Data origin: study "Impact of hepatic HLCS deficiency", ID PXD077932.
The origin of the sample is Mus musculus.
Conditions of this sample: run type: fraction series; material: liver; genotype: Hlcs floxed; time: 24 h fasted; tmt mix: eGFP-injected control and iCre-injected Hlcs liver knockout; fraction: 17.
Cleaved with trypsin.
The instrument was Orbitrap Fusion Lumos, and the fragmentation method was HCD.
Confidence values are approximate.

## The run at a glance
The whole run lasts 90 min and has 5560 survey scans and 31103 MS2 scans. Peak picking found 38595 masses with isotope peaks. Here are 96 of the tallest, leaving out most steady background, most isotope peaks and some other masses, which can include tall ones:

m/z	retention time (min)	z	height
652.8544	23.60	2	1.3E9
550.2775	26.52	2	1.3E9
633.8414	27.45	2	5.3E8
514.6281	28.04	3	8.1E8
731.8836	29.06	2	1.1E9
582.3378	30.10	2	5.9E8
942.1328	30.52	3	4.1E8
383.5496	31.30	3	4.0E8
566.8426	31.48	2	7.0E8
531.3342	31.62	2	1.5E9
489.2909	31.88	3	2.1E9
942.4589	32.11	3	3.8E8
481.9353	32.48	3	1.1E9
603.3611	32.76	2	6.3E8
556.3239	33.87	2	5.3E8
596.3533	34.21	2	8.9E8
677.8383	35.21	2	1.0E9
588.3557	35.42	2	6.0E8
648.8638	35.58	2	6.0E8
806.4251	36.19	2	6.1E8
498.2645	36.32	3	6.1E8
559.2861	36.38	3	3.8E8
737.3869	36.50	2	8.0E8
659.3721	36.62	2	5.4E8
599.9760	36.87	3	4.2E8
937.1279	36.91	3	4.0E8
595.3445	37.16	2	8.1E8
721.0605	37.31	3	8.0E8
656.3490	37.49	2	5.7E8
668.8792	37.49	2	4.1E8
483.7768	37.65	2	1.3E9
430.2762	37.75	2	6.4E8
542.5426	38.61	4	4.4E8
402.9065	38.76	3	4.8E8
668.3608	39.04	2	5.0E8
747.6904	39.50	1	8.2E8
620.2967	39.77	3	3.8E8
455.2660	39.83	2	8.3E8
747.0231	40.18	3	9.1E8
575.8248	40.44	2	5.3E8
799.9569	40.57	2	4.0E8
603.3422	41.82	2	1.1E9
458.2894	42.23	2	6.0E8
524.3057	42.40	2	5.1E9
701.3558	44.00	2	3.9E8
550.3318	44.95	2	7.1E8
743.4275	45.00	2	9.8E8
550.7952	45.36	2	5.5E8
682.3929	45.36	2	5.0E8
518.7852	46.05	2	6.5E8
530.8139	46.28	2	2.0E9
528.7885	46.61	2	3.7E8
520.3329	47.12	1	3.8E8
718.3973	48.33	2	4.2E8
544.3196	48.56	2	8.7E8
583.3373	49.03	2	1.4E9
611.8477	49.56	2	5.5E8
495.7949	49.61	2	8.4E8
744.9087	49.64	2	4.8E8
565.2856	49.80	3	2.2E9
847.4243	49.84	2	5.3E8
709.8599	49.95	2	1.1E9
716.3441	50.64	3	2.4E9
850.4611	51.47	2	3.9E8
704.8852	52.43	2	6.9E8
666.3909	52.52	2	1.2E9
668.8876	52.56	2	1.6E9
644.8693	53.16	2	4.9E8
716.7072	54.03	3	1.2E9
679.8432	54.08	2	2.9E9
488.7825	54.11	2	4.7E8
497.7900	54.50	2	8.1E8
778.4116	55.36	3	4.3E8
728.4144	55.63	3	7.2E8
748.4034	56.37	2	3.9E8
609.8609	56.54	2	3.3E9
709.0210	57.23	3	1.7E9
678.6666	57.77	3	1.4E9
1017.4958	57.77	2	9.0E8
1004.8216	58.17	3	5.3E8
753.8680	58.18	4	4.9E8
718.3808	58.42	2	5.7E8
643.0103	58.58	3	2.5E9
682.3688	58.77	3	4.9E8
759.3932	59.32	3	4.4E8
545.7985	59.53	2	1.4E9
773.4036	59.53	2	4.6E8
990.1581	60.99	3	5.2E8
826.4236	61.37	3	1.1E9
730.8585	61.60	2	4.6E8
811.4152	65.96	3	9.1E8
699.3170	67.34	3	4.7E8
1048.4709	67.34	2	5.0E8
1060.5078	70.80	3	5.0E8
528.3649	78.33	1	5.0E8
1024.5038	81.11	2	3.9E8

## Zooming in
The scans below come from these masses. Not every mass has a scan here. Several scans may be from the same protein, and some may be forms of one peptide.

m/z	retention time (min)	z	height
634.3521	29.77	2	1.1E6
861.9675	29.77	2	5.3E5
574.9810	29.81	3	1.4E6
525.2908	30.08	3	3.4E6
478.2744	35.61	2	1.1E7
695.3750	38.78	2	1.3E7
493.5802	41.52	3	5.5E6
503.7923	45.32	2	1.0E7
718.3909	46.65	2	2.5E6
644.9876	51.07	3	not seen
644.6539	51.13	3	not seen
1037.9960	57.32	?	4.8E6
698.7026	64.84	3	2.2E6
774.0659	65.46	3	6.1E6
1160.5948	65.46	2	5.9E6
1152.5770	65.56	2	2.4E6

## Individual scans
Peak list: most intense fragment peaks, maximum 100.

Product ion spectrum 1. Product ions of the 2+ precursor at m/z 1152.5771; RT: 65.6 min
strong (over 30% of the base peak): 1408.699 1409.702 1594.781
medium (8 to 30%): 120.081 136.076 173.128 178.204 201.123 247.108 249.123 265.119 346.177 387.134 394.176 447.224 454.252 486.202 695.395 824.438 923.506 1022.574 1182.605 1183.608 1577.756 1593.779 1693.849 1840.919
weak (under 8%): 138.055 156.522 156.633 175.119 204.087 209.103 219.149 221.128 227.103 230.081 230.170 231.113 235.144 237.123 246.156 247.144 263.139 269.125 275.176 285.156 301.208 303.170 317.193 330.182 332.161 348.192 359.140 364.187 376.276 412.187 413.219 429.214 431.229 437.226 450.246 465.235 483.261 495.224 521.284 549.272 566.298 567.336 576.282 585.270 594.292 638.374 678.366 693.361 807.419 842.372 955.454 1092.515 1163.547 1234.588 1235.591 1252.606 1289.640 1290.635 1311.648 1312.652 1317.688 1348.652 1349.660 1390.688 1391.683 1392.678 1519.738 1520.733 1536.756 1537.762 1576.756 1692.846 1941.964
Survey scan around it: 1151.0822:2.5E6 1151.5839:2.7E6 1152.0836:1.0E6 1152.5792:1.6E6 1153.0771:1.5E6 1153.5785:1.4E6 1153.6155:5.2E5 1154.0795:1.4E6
Peptide: TVYTFVGQPEC(cam)VVEGALHAAR, probability 99%
Peak annotations: 175.119 y1, 246.156 y2, 317.193 y3, 454.252 y4, 567.336 y5, 638.374 y6, 695.395 y7, 824.438 y8, 923.506 y9, 1022.574 y10, 1182.605 y11, 1311.648 y12, 1408.699 y13, 1536.756 y14, 1593.779 y15, 1692.846 y16, 201.123 b2, 364.187 b3, 465.235 b4, 437.226 y4-NH3, 678.366 y7-NH3, 1390.688 y13-H2O, 1391.683 y13-NH3, 1519.738 y14-NH3, 1576.756 y15-NH3, 346.177 b3-H2O, 447.224 b4-H2O, 594.292 b5-H2O, 693.361 b6-H2O, 173.128 a2, 209.103 int. HA, 219.149 int. FV-CO, 221.128 int. TF-CO, 227.103 int. PE, 231.113 int. TF-H2O, 235.144 int. VY-CO, 237.123 int. YT-CO, 247.108 int. YT-H2O, 247.144 int. FV, 249.123 int. TF, 263.139 int. VY, 265.119 int. YT, 285.156 int. VGQ, 330.182 int. TFV-H2O, 348.192 int. TFV, 387.134 int. PEC(cam), 394.176 int. YTF-H2O, 412.187 int. YTF, 486.202 int. PEC(cam)V, 585.270 int. PEC(cam)VV, 120.081 imm F, 136.076 imm Y, 1183.608 y11 isotope, 1312.652 y12 isotope, 1392.678 y13-NH3 isotope, 1409.702 y13 isotope, 1520.733 y14-NH3 isotope, 1577.756 y15-NH3 isotope

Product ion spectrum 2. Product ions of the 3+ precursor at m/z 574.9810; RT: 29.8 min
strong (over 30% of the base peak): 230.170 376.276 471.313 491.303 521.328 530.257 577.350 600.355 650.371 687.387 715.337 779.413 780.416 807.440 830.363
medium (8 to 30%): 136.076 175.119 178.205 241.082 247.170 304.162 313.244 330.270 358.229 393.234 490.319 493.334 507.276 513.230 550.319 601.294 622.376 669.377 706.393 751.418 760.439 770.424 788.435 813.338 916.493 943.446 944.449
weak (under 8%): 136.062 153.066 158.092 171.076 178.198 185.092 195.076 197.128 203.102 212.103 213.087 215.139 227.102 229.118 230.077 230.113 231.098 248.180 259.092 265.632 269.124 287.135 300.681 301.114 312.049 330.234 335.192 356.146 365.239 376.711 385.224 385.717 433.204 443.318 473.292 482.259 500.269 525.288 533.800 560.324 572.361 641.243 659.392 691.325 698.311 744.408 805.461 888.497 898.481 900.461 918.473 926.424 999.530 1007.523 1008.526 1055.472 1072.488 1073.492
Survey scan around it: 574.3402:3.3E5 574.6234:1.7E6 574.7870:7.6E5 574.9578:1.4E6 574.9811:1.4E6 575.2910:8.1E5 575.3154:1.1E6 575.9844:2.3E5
Peptide: (tmt)-QLESTQTESNK(tmt), probability 99%
Peak annotations: 376.276 y1, 490.319 y2, 577.350 y3, 706.393 y4, 807.440 y5, 358.229 b1, 471.313 b2, 600.355 b3, 687.387 b4, 788.435 b5, 916.493 b6, 473.292 y2-NH3, 560.324 y3-NH3, 918.473 y6-NH3, 669.377 b4-H2O, 770.424 b5-H2O, 898.481 b6-H2O, 999.530 b7-H2O, 330.234 a1, 443.318 a2, 572.361 a3, 659.392 a4, 760.439 a5, 888.497 a6, 230.170 whole tag

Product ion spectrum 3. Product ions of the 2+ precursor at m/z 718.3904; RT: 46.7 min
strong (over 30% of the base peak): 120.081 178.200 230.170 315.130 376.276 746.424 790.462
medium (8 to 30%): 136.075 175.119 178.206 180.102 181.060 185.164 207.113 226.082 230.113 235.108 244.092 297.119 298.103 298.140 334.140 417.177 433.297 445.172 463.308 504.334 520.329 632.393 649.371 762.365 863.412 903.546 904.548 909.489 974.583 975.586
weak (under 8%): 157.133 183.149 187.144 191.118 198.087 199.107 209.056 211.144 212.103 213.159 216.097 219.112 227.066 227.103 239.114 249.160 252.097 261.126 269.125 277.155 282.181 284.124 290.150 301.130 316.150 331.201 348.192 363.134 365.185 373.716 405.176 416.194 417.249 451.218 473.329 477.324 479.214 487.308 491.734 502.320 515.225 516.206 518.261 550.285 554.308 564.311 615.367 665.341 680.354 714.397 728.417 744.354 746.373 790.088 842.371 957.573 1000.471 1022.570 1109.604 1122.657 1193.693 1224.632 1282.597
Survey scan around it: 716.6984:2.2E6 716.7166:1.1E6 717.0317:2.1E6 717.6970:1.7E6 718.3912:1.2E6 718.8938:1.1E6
Peptide: QDAFALASQQK(tmt), probability 99%
Peak annotations: 376.276 y1, 504.334 y2, 632.393 y3, 790.462 y5, 903.546 y6, 974.583 y7, 244.092 b2, 315.130 b3, 487.308 y2-NH3, 615.367 y3-NH3, 226.082 b2-H2O, 227.066 b2-NH3, 297.119 b3-H2O, 298.103 b3-NH3, 445.172 b4-NH3, 515.225 b5-H2O, 516.206 b5-NH3, 216.097 a2, 290.150 int. AFA, 334.140 int. DAF, 405.176 int. DAFA, 120.081 imm F, 230.170 whole tag

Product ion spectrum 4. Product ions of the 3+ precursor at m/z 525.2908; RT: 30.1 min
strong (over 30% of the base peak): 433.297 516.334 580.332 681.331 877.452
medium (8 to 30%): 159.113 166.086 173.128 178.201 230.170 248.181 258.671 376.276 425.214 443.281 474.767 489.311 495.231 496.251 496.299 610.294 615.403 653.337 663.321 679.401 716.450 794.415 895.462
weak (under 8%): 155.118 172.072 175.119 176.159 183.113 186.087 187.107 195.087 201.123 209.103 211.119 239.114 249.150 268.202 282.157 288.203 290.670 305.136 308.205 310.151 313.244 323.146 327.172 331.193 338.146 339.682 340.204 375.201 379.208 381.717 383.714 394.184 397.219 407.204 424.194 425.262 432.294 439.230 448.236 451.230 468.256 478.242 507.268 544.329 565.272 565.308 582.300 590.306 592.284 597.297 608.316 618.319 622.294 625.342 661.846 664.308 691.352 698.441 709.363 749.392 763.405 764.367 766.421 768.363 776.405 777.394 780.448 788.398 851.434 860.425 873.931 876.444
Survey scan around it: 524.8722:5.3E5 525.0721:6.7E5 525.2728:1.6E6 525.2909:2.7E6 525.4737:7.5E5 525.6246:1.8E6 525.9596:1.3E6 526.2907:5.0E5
Peptide: SVTHANALTVM(ox)GK(tmt), probability 99%
Peak annotations: 376.276 y1, 433.297 y2, 580.332 y3, 290.670 y3++, 679.401 y4, 340.204 y4++, 780.448 y5, 187.107 b2, 425.214 b4, 496.251 b5, 610.294 b6, 681.331 b7, 794.415 b8, 895.462 b9, 448.236 b9++, 516.334 y3-CH4SO, 258.671 y3-CH4SO++, 282.157 y3-NH3++, 615.403 y4-CH4SO, 308.205 y4-CH4SO++, 716.450 y5-CH4SO, 407.204 b4-H2O, 478.242 b5-H2O, 592.284 b6-H2O, 663.321 b7-H2O, 664.308 b7-NH3, 776.405 b8-H2O, 777.394 b8-NH3, 877.452 b9-H2O, 439.230 b9-H2O++, 159.113 a2, 397.219 a4, 468.256 a5, 582.300 a6, 653.337 a7, 766.421 a8, 173.128 int. VT-CO, 183.113 int. VT-H2O, 186.087 int. AN, 201.123 int. VT, 209.103 int. HA, 211.119 int. TH-CO, 239.114 int. TH, 310.151 int. THA, 323.146 int. HAN, 394.184 int. HANA, 424.194 int. THAN, 230.170 whole tag

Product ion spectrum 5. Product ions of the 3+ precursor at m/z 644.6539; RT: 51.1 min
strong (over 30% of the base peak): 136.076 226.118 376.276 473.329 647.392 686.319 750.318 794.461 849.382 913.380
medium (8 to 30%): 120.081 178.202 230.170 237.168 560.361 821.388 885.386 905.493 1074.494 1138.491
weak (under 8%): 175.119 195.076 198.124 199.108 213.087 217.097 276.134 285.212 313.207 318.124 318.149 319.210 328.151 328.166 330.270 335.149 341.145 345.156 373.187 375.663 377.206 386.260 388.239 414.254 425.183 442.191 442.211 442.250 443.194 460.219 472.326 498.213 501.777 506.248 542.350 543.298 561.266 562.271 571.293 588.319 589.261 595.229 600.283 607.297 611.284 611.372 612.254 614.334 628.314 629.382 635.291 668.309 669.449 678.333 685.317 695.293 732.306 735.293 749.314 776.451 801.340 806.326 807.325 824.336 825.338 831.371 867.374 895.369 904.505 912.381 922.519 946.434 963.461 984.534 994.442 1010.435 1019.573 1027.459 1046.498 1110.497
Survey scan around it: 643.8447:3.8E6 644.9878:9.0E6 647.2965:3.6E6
Peptide: (tmt)-M(ox)EEDYPQFSSPK(tmt), probability 99%
Peak annotations: 376.276 y1, 473.329 y2, 237.168 y2++, 560.361 y3, 647.392 y4, 794.461 y5, 922.519 y6, 1019.573 y7, 377.206 b1, 506.248 b2, 635.291 b3, 750.318 b4, 913.380 b5, 1010.435 b6, 1138.491 b7, 542.350 y3-H2O, 629.382 y4-H2O, 776.451 y5-H2O, 904.505 y6-H2O, 905.493 y6-NH3, 501.777 y7-NH3++, 442.250 b2-CH4SO, 571.293 b3-CH4SO, 686.319 b4-CH4SO, 732.306 b4-H2O, 849.382 b5-CH4SO, 895.369 b5-H2O, 946.434 b6-CH4SO, 1074.494 b7-CH4SO, 607.297 a3, 885.386 a5, 1110.497 a7, 198.124 int. PQ-CO, 226.118 int. PQ, 276.134 int. QF, 373.187 int. PQF, 460.219 int. PQFS, 120.081 imm F, 136.076 imm Y, 230.170 whole tag

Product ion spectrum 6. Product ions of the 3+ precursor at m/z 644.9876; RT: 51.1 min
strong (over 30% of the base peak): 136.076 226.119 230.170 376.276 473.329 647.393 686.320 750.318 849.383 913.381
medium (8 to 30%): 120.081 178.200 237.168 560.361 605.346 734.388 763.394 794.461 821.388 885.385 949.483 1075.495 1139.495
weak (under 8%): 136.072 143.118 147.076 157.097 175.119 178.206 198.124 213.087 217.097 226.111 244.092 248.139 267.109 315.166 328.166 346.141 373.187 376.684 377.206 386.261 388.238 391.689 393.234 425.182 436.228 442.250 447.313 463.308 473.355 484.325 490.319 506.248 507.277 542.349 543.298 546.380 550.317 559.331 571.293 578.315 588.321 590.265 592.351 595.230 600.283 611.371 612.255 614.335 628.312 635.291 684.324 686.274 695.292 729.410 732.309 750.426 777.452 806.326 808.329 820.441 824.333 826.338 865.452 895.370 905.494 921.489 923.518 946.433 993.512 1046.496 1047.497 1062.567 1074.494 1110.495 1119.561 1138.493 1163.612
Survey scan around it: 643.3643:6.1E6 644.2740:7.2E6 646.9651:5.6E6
Peptide: (tmt)-M(ox)EEDYPQFSSPK(tmt) as its M+1 isotope, probability 99%
Peak annotations: 376.276 y1, 473.329 y2, 237.168 y2++, 560.361 y3, 647.393 y4, 794.461 y5, 377.206 b1, 506.248 b2, 635.291 b3, 750.318 b4, 913.381 b5, 1138.493 b7, 542.349 y3-H2O, 905.494 y6-NH3, 442.250 b2-CH4SO, 571.293 b3-CH4SO, 686.320 b4-CH4SO, 732.309 b4-H2O, 849.383 b5-CH4SO, 895.370 b5-H2O, 946.433 b6-CH4SO, 1074.494 b7-CH4SO, 885.385 a5, 1110.495 a7, 198.124 int. PQ-CO, 226.119 int. PQ, 373.187 int. PQF, 120.081 imm F, 136.076 imm Y, 230.170 whole tag, 1075.495 b7-CH4SO isotope, 1139.495 b7 isotope

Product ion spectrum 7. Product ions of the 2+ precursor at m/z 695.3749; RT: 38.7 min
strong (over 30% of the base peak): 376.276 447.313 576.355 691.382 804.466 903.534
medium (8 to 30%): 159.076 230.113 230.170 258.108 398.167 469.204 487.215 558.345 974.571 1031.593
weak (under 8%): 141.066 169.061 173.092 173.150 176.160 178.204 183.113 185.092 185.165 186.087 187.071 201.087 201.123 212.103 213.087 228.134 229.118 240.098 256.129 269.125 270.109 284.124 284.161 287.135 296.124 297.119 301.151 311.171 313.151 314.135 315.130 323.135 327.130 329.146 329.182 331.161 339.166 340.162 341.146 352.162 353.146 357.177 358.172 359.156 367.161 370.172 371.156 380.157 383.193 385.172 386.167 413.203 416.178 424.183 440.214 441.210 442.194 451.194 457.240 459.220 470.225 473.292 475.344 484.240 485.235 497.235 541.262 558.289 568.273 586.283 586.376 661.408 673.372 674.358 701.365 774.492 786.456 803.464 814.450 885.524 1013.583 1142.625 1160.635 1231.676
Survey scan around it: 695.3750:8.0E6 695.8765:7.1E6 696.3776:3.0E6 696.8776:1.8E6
Peptide: TGAEGAVLDEAK(tmt), probability 99%
Peak annotations: 376.276 y1, 447.313 y2, 576.355 y3, 691.382 y4, 804.466 y5, 903.534 y6, 974.571 y7, 1031.593 y8, 1160.635 y9, 1231.676 y10, 159.076 b2, 230.113 b3, 359.156 b4, 416.178 b5, 487.215 b6, 586.283 b7, 558.345 y3-H2O, 673.372 y4-H2O, 674.358 y4-NH3, 786.456 y5-H2O, 885.524 y6-H2O, 1013.583 y8-H2O, 1142.625 y9-H2O, 141.066 b2-H2O, 212.103 b3-H2O, 341.146 b4-H2O, 398.167 b5-H2O, 469.204 b6-H2O, 568.273 b7-H2O, 331.161 a4, 459.220 a6, 558.289 a7, 169.061 int. EG-H2O, 173.092 int. AE-CO, 187.071 int. EG, 201.087 int. AE, 201.123 int. LD-CO, 228.134 int. GAV, 229.118 int. LD, 240.098 int. GAE-H2O, 258.108 int. GAE, 315.130 int. GAEG, 329.146 int. AEGA, 357.177 int. EGAV, 230.170 whole tag

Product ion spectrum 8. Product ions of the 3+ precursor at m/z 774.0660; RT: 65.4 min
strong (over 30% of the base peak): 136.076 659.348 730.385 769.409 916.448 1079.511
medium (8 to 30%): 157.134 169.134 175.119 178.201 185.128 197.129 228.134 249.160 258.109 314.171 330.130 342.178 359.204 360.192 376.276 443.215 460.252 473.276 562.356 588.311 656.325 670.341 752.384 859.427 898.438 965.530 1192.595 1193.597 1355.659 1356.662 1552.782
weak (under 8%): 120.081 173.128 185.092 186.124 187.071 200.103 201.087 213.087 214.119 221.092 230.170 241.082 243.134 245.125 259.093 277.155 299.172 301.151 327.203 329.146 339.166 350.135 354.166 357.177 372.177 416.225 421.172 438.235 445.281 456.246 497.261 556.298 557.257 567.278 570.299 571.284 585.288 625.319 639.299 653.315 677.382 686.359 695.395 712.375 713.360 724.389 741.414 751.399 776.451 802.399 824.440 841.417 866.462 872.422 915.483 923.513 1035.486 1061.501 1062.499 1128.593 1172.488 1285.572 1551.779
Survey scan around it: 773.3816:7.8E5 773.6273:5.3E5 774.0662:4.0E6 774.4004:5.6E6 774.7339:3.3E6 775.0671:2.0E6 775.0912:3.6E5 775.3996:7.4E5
Peptide: LAEELNVPVYLYGEAAQTPSR, probability 99%
Peak annotations: 175.119 y1, 359.204 y3, 460.252 y4, 588.311 y5, 659.348 y6, 730.385 y7, 859.427 y8, 916.448 y9, 1079.511 y10, 1192.595 y11, 1355.659 y12, 1551.779 y14, 185.128 b2, 314.171 b3, 443.215 b4, 556.298 b5, 670.341 b6, 769.409 b7, 866.462 b8, 965.530 b9, 1128.593 b10, 245.125 y2-NH3, 342.178 y3-NH3, 570.299 y5-H2O, 571.284 y5-NH3, 712.375 y7-H2O, 713.360 y7-NH3, 841.417 y8-H2O, 898.438 y9-H2O, 1061.501 y10-H2O, 653.315 b6-NH3, 751.399 b7-H2O, 752.384 b7-NH3, 157.134 a2, 741.414 a7, 169.134 int. VP-CO, 185.092 int. PS, 186.124 int. NV-CO, 187.071 int. GE, 197.129 int. VP, 200.103 int. AQ, 201.087 int. AE, 214.119 int. NV, 221.092 int. YG, 228.134 int. LN, 241.082 int. EE-H2O, 243.134 int. EL, 249.160 int. YL-CO, 258.109 int. GEA, 259.093 int. EE, 277.155 int. YL, 301.151 int. AQT, 327.203 int. LNV, 329.146 int. GEAA, 330.130 int. AEE, 339.166 int. ELN-H2O, 350.135 int. YGE, 354.166 int. EEL-H2O, 357.177 int. ELN, 360.192 int. PVY, 372.177 int. EEL, 421.172 int. YGEA, 456.246 int. ELNV, 473.276 int. PVYL, 136.076 imm Y, 1062.499 y10-H2O isotope, 1193.597 y11 isotope, 1356.662 y12 isotope, 1552.782 y14 isotope

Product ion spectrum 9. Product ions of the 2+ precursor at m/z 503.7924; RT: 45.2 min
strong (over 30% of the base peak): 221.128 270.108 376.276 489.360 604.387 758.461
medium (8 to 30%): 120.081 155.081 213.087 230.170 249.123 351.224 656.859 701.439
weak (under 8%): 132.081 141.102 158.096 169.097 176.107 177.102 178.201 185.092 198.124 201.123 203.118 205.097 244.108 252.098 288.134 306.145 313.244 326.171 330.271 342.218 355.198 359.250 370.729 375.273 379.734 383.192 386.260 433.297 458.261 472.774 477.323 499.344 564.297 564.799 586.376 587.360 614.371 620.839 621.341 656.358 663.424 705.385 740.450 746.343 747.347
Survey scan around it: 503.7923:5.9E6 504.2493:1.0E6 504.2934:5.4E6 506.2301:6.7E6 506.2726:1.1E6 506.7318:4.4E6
Peptide: TFGPDLK(tmt), probability 95%
Peak annotations: 376.276 y1, 489.360 y2, 604.387 y3, 701.439 y4, 351.224 y4++, 758.461 y5, 379.734 y5++, 249.123 b2, 306.145 b3, 359.250 y1-NH3, 586.376 y3-H2O, 587.360 y3-NH3, 342.218 y4-H2O++, 740.450 y5-H2O, 370.729 y5-H2O++, 288.134 b3-H2O, 221.128 a2, 155.081 int. GP, 177.102 int. FG-CO, 185.092 int. PD-CO, 205.097 int. FG, 213.087 int. PD, 270.108 int. GPD, 326.171 int. PDL, 383.192 int. GPDL, 120.081 imm F, 230.170 whole tag

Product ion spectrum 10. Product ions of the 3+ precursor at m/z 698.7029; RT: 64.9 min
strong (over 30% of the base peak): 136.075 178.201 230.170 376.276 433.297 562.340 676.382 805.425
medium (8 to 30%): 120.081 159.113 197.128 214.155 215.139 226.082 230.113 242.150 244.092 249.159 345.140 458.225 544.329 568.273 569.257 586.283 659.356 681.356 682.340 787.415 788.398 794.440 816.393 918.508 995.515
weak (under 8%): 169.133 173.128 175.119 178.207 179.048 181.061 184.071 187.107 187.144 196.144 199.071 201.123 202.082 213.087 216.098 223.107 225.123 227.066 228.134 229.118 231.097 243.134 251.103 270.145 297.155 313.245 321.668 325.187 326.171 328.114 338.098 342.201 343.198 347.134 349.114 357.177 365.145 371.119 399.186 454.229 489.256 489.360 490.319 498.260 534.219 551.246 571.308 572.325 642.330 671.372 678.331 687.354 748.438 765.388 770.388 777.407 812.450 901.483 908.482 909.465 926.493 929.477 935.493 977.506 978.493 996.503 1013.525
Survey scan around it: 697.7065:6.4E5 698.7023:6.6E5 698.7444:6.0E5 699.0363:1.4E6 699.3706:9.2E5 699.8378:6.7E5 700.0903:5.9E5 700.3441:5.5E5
Peptide: QLTQDLLNSYIENEGK(tmt), probability 99%
Peak annotations: 376.276 y1, 433.297 y2, 562.340 y3, 676.382 y4, 805.425 y5, 918.508 y6, 242.150 b2, 343.198 b3, 586.283 b5, 812.450 b7, 926.493 b8, 1013.525 b9, 544.329 y3-H2O, 659.356 y4-NH3, 787.415 y5-H2O, 788.398 y5-NH3, 901.483 y6-NH3, 225.123 b2-NH3, 325.187 b3-H2O, 326.171 b3-NH3, 454.229 b4-NH3, 568.273 b5-H2O, 569.257 b5-NH3, 681.356 b6-H2O, 682.340 b6-NH3, 794.440 b7-H2O, 908.482 b8-H2O, 909.465 b8-NH3, 995.515 b9-H2O, 996.503 b9-NH3, 214.155 a2, 184.071 int. NS-H2O, 187.144 int. LT-CO, 197.128 int. LT-H2O, 201.123 int. DL-CO, 202.082 int. NS, 215.139 int. LT, 216.098 int. QD-CO, 223.107 int. SY-CO, 228.134 int. LN, 229.118 int. DL, 230.113 int. TQ, 243.134 int. IE, 244.092 int. QD, 251.103 int. SY, 342.201 int. DLL, 345.140 int. TQD, 347.134 int. NSY-H2O, 357.177 int. QDL, 365.145 int. NSY, 458.225 int. LTQD, 136.075 imm Y, 230.170 whole tag

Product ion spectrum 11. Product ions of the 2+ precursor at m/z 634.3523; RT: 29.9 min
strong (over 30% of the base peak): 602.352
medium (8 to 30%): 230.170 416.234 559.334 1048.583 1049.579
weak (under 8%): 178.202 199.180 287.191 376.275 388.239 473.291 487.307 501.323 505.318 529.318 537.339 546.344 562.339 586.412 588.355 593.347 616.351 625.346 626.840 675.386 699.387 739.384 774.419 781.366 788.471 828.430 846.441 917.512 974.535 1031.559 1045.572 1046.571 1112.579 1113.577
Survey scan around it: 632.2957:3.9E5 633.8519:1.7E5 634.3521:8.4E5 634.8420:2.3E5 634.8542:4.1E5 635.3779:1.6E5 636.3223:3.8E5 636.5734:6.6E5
Peptide: (tmt)-GEISM(ox)EK(tmt), probability 90%
Peak annotations: 376.275 y1, 505.318 y2, 739.384 y4, 287.191 b1, 416.234 b2, 529.318 b3, 616.351 b4, 487.307 y2-H2O, 675.386 y4-CH4SO, 788.471 y5-CH4SO, 917.512 y6-CH4SO, 699.387 b5-CH4SO, 828.430 b6-CH4SO, 388.239 a2, 501.323 a3, 588.355 a4, 602.352 prec-CH4SO++, 625.346 prec-H2O++, 230.170 whole tag

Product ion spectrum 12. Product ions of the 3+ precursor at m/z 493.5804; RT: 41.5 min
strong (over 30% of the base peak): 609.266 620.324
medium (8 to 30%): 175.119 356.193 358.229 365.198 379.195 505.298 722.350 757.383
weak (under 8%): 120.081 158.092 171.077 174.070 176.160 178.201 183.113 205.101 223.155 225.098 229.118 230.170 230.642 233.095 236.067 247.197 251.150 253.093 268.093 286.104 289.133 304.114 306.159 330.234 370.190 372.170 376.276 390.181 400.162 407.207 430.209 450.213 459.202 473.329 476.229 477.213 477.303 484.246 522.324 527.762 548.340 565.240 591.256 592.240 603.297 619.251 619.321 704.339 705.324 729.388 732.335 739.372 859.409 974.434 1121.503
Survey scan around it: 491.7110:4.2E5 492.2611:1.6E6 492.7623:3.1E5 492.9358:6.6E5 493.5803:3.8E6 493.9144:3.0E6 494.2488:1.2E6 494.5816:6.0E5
Peptide: (tmt)-QFDHLDSTMR, probability 99%
Peak annotations: 175.119 y1, 306.159 y2, 407.207 y3, 609.266 y5, 722.350 y6, 859.409 y7, 430.209 y7++, 974.434 y8, 1121.503 y9, 358.229 b1, 505.298 b2, 620.324 b3, 757.383 b4, 379.195 b4++, 158.092 y1-NH3, 289.133 y2-NH3, 390.181 y3-NH3, 476.229 y4-H2O, 477.213 y4-NH3, 591.256 y5-H2O, 592.240 y5-NH3, 704.339 y6-H2O, 705.324 y6-NH3, 603.297 b3-NH3, 739.372 b4-H2O, 370.190 b4-H2O++, 484.246 b6-H2O++, 527.762 b7-H2O++, 330.234 a1, 477.303 a2, 729.388 a4, 205.101 int. TM-CO, 223.155 int. HL-CO, 225.098 int. DH-CO, 229.118 int. LD, 233.095 int. TM, 251.150 int. HL, 253.093 int. DH, 286.104 int. DST-H2O, 304.114 int. DST, 400.162 int. FDH, 120.081 imm F, 230.170 whole tag

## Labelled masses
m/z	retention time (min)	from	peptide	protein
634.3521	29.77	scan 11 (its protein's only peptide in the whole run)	(tmt)-GEISM(ox)EK(tmt)	Mfap1a (rests on one peptide)
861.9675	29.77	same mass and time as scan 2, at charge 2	(tmt)-QLESTQTESNK(tmt)	Kif5b
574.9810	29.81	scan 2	(tmt)-QLESTQTESNK(tmt)	Kif5b
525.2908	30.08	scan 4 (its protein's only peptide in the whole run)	SVTHANALTVM(ox)GK(tmt)	Slc4a1 (rests on one peptide)
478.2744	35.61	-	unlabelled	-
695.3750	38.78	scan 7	TGAEGAVLDEAK(tmt)	Kif5b (or a close relative)
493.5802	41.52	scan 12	(tmt)-QFDHLDSTMR	Ftcd
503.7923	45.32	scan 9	TFGPDLK(tmt)	Serpinf2
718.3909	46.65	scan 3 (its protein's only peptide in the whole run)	QDAFALASQQK(tmt)	Acaa1b (rests on one peptide)
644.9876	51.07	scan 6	(tmt)-M(ox)EEDYPQFSSPK(tmt) as its M+1 isotope	Serpinf2
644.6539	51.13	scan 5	(tmt)-M(ox)EEDYPQFSSPK(tmt)	Serpinf2
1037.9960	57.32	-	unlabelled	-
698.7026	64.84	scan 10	QLTQDLLNSYIENEGK(tmt)	Hspa4l
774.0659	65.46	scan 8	LAEELNVPVYLYGEAAQTPSR	Ftcd
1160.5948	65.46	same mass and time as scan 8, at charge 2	LAEELNVPVYLYGEAAQTPSR	Ftcd
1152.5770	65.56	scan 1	TVYTFVGQPEC(cam)VVEGALHAAR	Ftcd

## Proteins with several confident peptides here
- Scans 1, 8 and 12: 3 peptides of Formimidoyltransferase-cyclodeaminase (Ftcd, Q91XD4). These scans cover residues 47-67, 115-135 and 383-392 of its 541 residues.
- Scans 2 and 7: 2 peptides of Kinesin-1 heavy chain (Kif5b, Q61768). These scans cover residues 241-252 and 610-620 of its 963 residues. 1 of the peptides could also come from a close relative.
- Scans 5, 6 and 9: 2 peptides of Alpha-2-antiplasmin (Serpinf2, Q61247). These scans cover residues 469-475 and 480-491 of its 491 residues.